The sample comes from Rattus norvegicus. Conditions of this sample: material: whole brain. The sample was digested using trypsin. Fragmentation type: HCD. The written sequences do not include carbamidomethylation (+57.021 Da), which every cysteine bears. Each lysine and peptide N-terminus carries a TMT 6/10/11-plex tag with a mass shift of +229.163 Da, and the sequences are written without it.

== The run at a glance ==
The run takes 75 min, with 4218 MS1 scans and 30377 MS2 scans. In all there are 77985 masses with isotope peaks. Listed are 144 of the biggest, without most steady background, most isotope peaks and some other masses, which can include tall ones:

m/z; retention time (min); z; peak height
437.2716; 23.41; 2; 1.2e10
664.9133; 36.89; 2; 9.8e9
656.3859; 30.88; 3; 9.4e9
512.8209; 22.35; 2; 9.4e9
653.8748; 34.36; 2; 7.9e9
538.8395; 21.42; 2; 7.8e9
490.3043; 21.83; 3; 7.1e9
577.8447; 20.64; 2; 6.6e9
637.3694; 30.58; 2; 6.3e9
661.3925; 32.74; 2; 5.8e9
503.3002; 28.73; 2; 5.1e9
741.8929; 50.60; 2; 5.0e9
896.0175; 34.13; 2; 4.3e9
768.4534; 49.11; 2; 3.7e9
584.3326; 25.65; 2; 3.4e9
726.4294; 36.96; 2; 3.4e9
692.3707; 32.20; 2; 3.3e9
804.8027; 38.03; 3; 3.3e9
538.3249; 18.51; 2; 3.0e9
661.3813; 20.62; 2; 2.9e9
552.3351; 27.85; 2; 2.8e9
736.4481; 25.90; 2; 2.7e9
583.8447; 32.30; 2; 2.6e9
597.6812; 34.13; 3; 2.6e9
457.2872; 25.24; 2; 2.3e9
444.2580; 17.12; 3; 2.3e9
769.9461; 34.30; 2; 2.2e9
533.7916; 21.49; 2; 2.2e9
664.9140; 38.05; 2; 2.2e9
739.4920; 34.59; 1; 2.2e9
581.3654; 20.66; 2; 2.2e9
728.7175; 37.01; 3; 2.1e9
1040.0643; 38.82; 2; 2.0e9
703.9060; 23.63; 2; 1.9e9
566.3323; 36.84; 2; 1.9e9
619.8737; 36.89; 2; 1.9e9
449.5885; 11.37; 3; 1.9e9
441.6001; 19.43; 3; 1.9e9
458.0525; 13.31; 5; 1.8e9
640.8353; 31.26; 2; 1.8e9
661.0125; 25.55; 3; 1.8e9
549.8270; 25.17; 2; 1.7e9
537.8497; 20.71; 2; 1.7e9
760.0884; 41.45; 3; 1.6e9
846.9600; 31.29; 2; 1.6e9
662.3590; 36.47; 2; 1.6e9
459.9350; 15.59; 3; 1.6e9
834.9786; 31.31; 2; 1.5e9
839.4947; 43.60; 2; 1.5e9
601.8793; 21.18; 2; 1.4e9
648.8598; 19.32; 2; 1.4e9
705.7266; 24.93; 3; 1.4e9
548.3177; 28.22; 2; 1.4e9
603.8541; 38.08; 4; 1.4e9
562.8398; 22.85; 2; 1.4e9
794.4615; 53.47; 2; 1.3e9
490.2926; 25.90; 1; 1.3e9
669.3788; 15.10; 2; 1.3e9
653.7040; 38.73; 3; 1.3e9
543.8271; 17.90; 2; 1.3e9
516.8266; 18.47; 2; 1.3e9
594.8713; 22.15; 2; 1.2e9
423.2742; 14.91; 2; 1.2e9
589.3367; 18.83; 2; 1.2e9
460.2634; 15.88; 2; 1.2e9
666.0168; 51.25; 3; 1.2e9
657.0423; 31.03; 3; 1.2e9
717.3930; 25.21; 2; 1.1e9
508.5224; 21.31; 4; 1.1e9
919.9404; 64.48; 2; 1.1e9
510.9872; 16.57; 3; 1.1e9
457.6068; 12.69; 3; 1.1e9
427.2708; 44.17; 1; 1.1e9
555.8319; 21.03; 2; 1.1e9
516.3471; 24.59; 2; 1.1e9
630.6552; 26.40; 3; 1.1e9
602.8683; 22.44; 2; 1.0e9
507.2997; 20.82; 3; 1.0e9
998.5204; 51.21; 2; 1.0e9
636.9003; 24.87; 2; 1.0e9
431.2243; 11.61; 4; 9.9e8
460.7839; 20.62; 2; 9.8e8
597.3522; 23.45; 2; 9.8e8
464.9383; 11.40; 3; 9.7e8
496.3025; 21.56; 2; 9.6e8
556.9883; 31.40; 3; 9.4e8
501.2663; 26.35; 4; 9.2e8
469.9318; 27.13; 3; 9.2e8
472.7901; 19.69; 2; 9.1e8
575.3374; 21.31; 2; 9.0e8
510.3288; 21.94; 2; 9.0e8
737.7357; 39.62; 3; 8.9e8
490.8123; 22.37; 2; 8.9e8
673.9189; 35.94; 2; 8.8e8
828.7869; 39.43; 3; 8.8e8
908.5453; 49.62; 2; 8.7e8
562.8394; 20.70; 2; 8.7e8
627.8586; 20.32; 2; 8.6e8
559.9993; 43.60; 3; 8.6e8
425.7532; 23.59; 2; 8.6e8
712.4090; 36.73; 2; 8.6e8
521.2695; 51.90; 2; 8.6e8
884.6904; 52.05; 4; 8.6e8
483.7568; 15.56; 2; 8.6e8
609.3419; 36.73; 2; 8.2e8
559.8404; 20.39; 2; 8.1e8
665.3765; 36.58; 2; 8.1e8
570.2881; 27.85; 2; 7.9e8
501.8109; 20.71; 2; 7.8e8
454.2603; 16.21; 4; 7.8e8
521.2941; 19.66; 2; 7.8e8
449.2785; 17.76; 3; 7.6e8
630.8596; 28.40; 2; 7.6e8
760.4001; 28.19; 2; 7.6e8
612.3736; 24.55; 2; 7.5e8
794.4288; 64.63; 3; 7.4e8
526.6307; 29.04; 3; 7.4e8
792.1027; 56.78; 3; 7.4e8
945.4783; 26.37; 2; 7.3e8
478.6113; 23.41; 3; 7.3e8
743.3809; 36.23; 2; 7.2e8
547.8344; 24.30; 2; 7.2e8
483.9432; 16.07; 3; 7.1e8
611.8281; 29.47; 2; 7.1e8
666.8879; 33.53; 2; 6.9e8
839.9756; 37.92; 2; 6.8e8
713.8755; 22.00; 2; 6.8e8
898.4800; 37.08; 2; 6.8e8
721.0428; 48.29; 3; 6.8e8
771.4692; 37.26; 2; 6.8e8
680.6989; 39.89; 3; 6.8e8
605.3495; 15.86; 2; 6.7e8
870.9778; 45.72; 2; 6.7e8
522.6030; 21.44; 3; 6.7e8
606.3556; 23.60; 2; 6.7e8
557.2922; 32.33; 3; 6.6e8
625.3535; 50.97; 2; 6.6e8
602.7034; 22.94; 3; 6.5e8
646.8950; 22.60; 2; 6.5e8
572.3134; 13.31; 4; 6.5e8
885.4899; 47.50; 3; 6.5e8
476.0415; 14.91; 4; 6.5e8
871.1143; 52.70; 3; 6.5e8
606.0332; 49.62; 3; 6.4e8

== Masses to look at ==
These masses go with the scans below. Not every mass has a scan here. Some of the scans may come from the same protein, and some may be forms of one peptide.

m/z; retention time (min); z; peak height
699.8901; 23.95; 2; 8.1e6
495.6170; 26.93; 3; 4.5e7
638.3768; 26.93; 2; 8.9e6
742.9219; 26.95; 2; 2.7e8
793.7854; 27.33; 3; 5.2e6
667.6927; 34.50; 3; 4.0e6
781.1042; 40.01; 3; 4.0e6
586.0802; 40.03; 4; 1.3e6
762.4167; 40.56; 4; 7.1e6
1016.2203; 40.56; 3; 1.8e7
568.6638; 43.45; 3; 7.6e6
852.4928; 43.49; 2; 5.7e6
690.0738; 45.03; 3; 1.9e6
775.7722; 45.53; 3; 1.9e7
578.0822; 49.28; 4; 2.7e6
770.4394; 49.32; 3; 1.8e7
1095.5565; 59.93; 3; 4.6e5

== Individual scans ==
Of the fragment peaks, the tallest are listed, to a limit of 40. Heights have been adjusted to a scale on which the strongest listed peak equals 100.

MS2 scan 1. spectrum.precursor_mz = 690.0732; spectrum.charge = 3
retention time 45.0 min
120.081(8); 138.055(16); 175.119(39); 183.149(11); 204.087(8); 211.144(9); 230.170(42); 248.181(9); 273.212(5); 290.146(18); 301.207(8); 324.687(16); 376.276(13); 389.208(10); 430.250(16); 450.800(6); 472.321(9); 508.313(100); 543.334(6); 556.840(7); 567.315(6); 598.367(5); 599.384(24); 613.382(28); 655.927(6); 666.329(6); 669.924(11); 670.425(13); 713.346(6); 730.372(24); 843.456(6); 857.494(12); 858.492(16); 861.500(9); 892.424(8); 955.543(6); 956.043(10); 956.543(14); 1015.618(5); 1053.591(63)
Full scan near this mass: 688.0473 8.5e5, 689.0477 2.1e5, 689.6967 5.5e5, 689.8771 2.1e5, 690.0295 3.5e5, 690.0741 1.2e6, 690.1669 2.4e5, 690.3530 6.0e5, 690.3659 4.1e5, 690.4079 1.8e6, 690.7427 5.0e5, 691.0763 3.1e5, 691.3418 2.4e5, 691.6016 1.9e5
Peptide candidates:
1. AELKDPLLPLTEDR (prob. 99%)
Source protein: Diphthine methyltransferase (Dph7, D4A1S8)
Explained peaks:
175.119 → y1
183.149 → internal PL-CO
211.144 → internal PL
230.170 → whole tag
273.212 → a1
290.146 → y2
301.207 → b1
430.250 → b2
450.800 → b4++
508.313 → b5++
543.334 → b3
556.840 → b6++
613.382 → b7++
669.924 → b8++
670.425 → b8++ iso1
713.346 → y6-NH3
730.372 → y6
843.456 → y7
956.543 → y8
1015.618 → b5
1053.591 → y9

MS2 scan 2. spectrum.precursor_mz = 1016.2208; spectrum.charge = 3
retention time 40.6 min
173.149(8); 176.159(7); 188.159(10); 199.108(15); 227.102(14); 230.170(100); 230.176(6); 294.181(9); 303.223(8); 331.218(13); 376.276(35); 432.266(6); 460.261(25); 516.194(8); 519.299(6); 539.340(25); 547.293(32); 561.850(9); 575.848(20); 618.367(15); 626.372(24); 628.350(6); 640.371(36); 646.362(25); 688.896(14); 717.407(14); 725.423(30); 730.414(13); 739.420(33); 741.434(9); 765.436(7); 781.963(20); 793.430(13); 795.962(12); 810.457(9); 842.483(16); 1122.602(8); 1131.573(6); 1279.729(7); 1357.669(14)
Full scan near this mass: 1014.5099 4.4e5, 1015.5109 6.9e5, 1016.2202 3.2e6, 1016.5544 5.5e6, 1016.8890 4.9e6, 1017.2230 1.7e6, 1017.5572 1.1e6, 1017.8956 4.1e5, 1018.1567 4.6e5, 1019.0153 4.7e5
Peptide candidates:
1. TESVFKEPTLVPESSDTTTYK (prob. 99%)
Source protein: NADH dehydrogenase [ubiquinone] flavoprotein 3, mitochondrial (Ndufv3, Q6PCU8)
Explained peaks:
199.108 → internal PT
227.102 → internal EP
230.170 → whole tag
303.223 → a1
331.218 → b1
376.276 → y1
432.266 → a2
460.261 → b2
516.194 → internal PESSD
519.299 → a3
539.340 → y2
547.293 → b3
575.848 → b6++
618.367 → a4
628.350 → b4-H2O
640.371 → b7++
646.362 → b4
688.896 → b8++
730.414 → b9-H2O++
739.420 → b9++
741.434 → y4
765.436 → a5
793.430 → b5
795.962 → b10++
842.483 → y5
1131.573 → y8
1279.729 → b7
1357.669 → y10

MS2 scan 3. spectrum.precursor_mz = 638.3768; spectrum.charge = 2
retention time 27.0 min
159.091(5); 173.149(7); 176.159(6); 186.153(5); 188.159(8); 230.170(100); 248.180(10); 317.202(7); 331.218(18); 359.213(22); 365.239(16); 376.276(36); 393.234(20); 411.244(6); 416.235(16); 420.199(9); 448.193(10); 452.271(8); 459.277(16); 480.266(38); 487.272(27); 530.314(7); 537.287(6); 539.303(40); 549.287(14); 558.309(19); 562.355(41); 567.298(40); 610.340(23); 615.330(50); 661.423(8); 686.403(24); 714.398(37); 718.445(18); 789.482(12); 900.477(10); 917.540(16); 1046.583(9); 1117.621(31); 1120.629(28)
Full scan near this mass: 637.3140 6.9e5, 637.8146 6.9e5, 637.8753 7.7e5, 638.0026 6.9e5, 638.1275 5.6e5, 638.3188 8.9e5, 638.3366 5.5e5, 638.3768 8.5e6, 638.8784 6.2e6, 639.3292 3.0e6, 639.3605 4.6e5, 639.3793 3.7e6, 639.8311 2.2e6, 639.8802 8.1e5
Peptide candidates:
1. EGAAGVWK (prob. 99%)
Source protein: Sodium-dependent dopamine transporter (Slc6a3, P23977)
Explained peaks:
159.091 → immonium W
230.170 → whole tag
331.218 → a1
359.213 → b1
376.276 → y1
416.235 → b2
459.277 → y7++
487.272 → b3
530.314 → a4
558.309 → b4
562.355 → y2
615.330 → b5
661.423 → y3
686.403 → a6
714.398 → b6
718.445 → y4
789.482 → y5
900.477 → b7
917.540 → y7

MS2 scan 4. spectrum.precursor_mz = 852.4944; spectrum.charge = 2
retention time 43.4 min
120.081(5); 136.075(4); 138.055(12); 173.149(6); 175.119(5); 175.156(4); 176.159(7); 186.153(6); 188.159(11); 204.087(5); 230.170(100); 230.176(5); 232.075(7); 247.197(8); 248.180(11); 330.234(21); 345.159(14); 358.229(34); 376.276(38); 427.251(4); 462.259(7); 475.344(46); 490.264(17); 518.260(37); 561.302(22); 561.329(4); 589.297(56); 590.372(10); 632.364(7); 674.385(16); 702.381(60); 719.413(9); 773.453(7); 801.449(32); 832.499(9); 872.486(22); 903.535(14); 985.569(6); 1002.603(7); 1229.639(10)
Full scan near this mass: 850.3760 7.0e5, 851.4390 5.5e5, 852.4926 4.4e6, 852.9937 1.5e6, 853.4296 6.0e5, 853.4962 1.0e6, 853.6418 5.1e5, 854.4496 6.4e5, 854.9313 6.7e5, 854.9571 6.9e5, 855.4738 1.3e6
Peptide candidates:
1. QCALVALEDVK (prob. 99%)
Source protein: Isoform 4 of 6-phosphofructo-2-kinase/fructose-2,6-bisphosphatase 2 (Pfkfb2, Q9JJH5-4) (or a close relative)
Explained peaks:
230.170 → whole tag
232.075 → internal CA
330.234 → a1
345.159 → internal CAL
358.229 → b1
376.276 → y1
475.344 → y2
490.264 → a2
518.260 → b2
561.302 → a3
589.297 → b3
590.372 → y3
674.385 → a4
702.381 → b4
719.413 → y4
773.453 → a5
801.449 → b5
832.499 → y5
872.486 → b6
903.535 → y6
985.569 → b7
1002.603 → y7
1229.639 → b9

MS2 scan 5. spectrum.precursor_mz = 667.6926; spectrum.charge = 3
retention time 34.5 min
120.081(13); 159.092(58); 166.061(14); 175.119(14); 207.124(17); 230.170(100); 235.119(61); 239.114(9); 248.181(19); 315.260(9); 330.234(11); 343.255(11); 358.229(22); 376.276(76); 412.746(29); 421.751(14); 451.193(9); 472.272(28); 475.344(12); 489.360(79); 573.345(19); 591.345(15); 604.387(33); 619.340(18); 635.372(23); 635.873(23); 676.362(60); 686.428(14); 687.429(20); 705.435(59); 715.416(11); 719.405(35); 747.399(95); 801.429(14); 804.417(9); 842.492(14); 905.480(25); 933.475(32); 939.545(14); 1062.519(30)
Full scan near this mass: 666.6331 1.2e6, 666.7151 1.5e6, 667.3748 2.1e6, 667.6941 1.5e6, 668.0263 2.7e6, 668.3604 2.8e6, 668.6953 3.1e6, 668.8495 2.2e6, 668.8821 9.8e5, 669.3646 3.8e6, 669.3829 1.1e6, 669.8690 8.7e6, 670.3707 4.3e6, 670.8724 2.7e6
Peptide candidates:
1. QNFGAWEPHTDIK (prob. 99%)
Source protein: Integrin subunit alpha D (Itgam, A0A0G2K4L8)
Explained peaks:
120.081 → immonium F
159.092 → immonium W
207.124 → internal PH-CO
230.170 → whole tag
235.119 → internal PH
239.114 → internal HT
330.234 → a1
358.229 → b1
376.276 → y1
412.746 → y5-H2O++
421.751 → y5++
451.193 → internal PHTD
472.272 → b2
489.360 → y2
591.345 → a3
604.387 → y3
619.340 → b3
676.362 → b4
687.429 → y4-H2O
705.435 → y4
719.405 → a5
747.399 → b5
842.492 → y5
905.480 → a6
933.475 → b6
939.545 → y6
1062.519 → b7

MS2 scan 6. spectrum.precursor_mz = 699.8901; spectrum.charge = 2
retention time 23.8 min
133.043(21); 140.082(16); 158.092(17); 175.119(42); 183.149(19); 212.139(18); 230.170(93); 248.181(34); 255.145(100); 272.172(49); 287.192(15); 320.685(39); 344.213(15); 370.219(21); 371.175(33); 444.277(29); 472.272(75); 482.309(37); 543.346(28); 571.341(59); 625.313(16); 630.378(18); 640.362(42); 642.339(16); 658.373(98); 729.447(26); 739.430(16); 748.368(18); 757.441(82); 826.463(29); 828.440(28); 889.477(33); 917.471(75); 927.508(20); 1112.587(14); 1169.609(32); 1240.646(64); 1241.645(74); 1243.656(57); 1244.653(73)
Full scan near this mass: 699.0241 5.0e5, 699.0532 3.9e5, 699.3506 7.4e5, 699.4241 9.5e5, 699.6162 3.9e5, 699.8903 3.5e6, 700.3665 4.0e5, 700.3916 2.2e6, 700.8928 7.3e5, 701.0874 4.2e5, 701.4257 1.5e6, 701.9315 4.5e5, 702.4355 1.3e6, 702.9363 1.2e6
Peptide candidates:
1. GGQVSVCPLPR (prob. 99%)
Source protein: Integrin subunit alpha D (Itgam, A0A0G2K4L8)
Explained peaks:
133.043 → immonium C(cam)
158.092 → y1-NH3
175.119 → y1
230.170 → whole tag
255.145 → y2-NH3
272.172 → y2
287.192 → b1
344.213 → b2
371.175 → internal CPL
444.277 → a3
472.272 → b3
482.309 → y4
543.346 → a4
571.341 → b4
625.313 → y5-NH3
630.378 → a5
640.362 → b5-H2O
642.339 → y5
658.373 → b5
729.447 → a6
739.430 → b6-H2O
757.441 → b6
828.440 → y7
889.477 → a7
917.471 → b7
927.508 → y8
1112.587 → y10

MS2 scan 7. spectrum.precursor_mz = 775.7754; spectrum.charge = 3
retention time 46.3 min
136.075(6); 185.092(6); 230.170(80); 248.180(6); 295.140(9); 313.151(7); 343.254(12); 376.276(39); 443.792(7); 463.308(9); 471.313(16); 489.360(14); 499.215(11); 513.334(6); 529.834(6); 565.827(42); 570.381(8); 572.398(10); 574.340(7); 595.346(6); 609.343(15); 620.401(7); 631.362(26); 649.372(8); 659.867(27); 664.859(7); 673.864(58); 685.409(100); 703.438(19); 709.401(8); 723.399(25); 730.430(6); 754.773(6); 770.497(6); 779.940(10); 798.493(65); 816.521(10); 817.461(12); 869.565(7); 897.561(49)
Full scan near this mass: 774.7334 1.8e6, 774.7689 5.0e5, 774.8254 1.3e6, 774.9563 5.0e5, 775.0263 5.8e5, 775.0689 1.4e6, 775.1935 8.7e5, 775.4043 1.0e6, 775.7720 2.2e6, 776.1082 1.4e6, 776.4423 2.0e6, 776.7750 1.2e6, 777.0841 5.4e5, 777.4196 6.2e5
Peptide candidates:
1. GKIEEDSEVLM(+15.99)MIK (prob. 95%)
Source protein: Protein CutA (Cuta, Q6MGD0)
Explained peaks:
230.170 → whole tag
376.276 → y1
443.792 → b4++
489.360 → y2
565.827 → b6++
609.343 → b7++
620.401 → y3
664.859 → b8-H2O++
673.864 → b8++
703.438 → y4-CH4SO
723.399 → b9++
779.940 → b10++
816.521 → y5-CH4SO

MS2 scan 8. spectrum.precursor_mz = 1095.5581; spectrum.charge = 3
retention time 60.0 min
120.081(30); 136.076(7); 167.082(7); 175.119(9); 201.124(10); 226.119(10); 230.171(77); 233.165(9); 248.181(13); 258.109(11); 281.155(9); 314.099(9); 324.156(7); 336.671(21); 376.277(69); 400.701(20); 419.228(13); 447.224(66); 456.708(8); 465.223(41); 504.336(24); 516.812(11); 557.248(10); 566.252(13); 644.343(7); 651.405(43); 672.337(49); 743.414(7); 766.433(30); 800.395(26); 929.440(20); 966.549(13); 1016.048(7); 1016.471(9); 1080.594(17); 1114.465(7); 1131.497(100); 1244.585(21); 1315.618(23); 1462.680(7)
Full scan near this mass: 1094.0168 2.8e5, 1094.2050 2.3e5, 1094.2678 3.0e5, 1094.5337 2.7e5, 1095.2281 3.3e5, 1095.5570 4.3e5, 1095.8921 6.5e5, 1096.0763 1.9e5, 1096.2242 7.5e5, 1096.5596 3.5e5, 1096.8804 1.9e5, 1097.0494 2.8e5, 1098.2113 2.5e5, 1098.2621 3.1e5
Peptide candidates:
1. GCPQQESDIAFLIDGSGSINSIDFQK (prob. 99%)
Source protein: Integrin subunit alpha D (Itgam, A0A0G2K4L8)
Explained peaks:
120.081 → immonium F
201.124 → internal SI
226.119 → internal PQ
230.171 → whole tag
258.109 → internal QE
376.277 → y1
419.228 → a2
447.224 → b2
504.336 → y2
644.343 → a4
651.405 → y3
672.337 → b4
766.433 → y4
800.395 → b5
929.440 → b6
966.549 → y6
1016.471 → b7
1080.594 → y7
1114.465 → b8-NH3
1131.497 → b8
1244.585 → b9
1315.618 → b10
1462.680 → b11

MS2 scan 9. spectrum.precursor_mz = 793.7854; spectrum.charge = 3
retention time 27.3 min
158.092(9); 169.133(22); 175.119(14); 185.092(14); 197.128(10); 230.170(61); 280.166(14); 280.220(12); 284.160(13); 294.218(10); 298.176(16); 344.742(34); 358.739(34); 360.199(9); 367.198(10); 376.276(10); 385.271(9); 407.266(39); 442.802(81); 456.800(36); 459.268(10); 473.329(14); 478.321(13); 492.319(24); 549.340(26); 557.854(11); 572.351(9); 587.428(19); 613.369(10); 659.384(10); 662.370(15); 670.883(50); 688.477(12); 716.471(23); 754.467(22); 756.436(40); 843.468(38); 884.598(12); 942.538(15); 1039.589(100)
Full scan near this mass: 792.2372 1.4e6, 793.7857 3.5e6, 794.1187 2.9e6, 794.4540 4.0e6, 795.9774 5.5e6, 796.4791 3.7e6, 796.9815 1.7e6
Peptide candidates:
1. KEPVANQDPVSPSLVQGR (prob. 99%)
Source protein: Muscarinic acetylcholine receptor M2 (Chrm2, P10980)
Explained peaks:
158.092 → y1-NH3
169.133 → internal PV-CO
175.119 → y1
185.092 → internal SP
197.128 → internal PV
230.170 → whole tag
280.166 → internal PSL-H2O
284.160 → internal PVS
294.218 → b1++
298.176 → internal PSL
358.739 → b2++
360.199 → y3
407.266 → b3++
456.800 → b4++
459.268 → y4
492.319 → b5++
549.340 → b6++
572.351 → y5
587.428 → b1
613.369 → b7++
659.384 → y6
662.370 → b8-NH3++
670.883 → b8++
688.477 → a2
716.471 → b2
756.436 → y7
843.468 → y8
942.538 → y9
1039.589 → y10

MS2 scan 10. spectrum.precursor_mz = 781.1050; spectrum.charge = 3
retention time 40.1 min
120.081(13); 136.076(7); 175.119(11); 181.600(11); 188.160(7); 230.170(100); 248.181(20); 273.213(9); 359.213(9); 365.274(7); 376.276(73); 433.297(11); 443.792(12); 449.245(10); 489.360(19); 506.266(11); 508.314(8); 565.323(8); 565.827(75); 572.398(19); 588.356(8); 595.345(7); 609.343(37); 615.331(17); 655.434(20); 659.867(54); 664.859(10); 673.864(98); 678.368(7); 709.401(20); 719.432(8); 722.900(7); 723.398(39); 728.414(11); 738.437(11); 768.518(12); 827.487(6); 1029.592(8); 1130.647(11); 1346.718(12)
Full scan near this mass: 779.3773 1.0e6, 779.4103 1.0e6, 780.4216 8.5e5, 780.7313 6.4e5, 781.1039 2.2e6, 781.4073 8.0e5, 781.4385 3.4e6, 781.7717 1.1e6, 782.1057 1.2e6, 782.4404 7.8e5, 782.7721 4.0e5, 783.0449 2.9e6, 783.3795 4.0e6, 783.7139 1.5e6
Relative to scan 7, this peptide measures about 15.99 Da heavier. The peaks in common include scan 7's b4++, b6++, b7++, b8++, b9++, y1 and y2.
Peptide candidates:
1. GKIEEDSEVLM(+15.99)M(+15.99)IK (prob. 99%)
Source protein: Protein CutA (Cuta, Q6MGD0)
Explained peaks:
230.170 → whole tag
376.276 → y1
443.792 → b4++
489.360 → y2
508.314 → b5++
565.827 → b6++
572.398 → y3-CH4SO
609.343 → b7++
664.859 → b8-H2O++
673.864 → b8++
719.432 → y4-CH4SO
723.398 → b9++
1130.647 → b6
1346.718 → b8

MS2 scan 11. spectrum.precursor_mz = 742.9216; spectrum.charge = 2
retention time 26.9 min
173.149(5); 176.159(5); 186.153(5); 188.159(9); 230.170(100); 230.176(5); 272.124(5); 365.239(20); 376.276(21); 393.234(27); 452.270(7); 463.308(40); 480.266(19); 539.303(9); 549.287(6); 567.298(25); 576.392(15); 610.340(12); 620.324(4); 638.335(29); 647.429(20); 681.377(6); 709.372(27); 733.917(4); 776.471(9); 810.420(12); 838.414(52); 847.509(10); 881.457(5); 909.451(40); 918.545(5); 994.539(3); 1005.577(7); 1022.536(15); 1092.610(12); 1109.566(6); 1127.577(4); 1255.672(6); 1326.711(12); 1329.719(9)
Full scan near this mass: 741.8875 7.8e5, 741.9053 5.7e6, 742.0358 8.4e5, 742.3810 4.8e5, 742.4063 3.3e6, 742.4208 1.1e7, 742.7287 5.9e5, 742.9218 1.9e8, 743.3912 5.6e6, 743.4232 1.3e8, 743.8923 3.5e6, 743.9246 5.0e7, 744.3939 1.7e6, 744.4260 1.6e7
Peptide candidates:
1. YSSAAEAISK (prob. 99%)
Source protein: Carbonic anhydrase 1 (Ca1, B0BNN3)
Explained peaks:
230.170 → whole tag
272.124 → internal AAE
365.239 → a1
376.276 → y1
393.234 → b1
452.270 → a2
463.308 → y2
480.266 → b2
539.303 → a3
549.287 → b3-H2O
567.298 → b3
576.392 → y3
610.340 → a4
620.324 → b4-H2O
638.335 → b4
647.429 → y4
681.377 → a5
709.372 → b5
733.917 → p-H2O++
776.471 → y5
810.420 → a6
838.414 → b6
847.509 → y6
881.457 → a7
909.451 → b7
918.545 → y7
994.539 → a8
1005.577 → y8
1022.536 → b8
1092.610 → y9
1109.566 → b9

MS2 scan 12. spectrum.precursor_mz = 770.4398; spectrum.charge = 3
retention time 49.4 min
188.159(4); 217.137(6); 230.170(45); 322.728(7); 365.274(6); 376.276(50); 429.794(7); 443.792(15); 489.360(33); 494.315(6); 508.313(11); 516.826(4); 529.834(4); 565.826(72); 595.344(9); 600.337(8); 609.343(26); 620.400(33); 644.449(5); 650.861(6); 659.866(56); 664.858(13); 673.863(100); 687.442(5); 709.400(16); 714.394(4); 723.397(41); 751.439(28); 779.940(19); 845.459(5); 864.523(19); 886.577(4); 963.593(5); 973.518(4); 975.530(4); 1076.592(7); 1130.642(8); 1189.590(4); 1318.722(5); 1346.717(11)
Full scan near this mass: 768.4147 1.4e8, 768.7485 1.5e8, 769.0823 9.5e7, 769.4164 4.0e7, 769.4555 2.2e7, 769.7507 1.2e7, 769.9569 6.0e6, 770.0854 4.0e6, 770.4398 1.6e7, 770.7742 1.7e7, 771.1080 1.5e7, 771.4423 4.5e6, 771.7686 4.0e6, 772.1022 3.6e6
Relative to scan 7, this peptide measures about 16.01 Da lighter. Shared peaks include scan 7's b6++, b7++, b8++, b9++, b10++, y1, y2 and y3.
Peptide candidates:
1. GKIEEDSEVLMMIK (prob. 99%)
Source protein: Protein CutA (Cuta, Q6MGD0)
Explained peaks:
230.170 → whole tag
322.728 → b2++
376.276 → y1
443.792 → b4++
489.360 → y2
508.313 → b5++
565.826 → b6++
600.337 → b7-H2O++
609.343 → b7++
620.400 → y3
644.449 → b2
664.858 → b8-H2O++
673.863 → b8++
714.394 → b9-H2O++
723.397 → b9++
751.439 → y4
779.940 → b10++
845.459 → b11++
864.523 → y5
886.577 → b4
963.593 → y6
1130.642 → b6
1318.722 → a8
1346.717 → b8

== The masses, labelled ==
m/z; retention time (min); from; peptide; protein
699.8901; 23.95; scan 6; GGQVSVCPLPR; Itgam
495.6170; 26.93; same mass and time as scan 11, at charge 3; YSSAAEAISK; Ca1
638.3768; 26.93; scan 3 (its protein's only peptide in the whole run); EGAAGVWK; Slc6a3 (rests on one peptide)
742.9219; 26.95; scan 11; YSSAAEAISK; Ca1
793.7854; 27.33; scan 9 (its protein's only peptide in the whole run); KEPVANQDPVSPSLVQGR; Chrm2 (rests on one peptide)
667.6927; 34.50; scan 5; QNFGAWEPHTDIK; Itgam
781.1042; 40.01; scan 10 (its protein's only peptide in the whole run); GKIEEDSEVLM(+15.99)M(+15.99)IK; Cuta (rests on one peptide)
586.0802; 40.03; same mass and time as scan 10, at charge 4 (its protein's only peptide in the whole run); GKIEEDSEVLM(+15.99)M(+15.99)IK; Cuta (rests on one peptide)
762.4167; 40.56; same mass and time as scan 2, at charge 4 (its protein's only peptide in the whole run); TESVFKEPTLVPESSDTTTYK; Ndufv3 (rests on one peptide)
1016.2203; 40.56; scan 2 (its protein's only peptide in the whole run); TESVFKEPTLVPESSDTTTYK; Ndufv3 (rests on one peptide)
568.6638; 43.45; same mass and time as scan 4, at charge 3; QCALVALEDVK; Pfkfb2 (or a close relative)
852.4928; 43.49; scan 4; QCALVALEDVK; Pfkfb2 (or a close relative)
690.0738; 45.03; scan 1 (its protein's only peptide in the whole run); AELKDPLLPLTEDR; Dph7 (rests on one peptide)
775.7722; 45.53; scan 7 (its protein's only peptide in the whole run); GKIEEDSEVLM(+15.99)MIK; Cuta (rests on one peptide)
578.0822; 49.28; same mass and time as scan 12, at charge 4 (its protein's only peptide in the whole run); GKIEEDSEVLMMIK; Cuta (rests on one peptide)
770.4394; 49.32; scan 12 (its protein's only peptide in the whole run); GKIEEDSEVLMMIK; Cuta (rests on one peptide)
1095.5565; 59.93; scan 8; GCPQQESDIAFLIDGSGSINSIDFQK; Itgam

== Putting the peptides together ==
- Scans 5, 6 and 8: 3 peptides of Integrin subunit alpha D (Itgam, A0A0G2K4L8). These scans cover residues 143-168, 437-449 and 488-498 of its 1152 residues.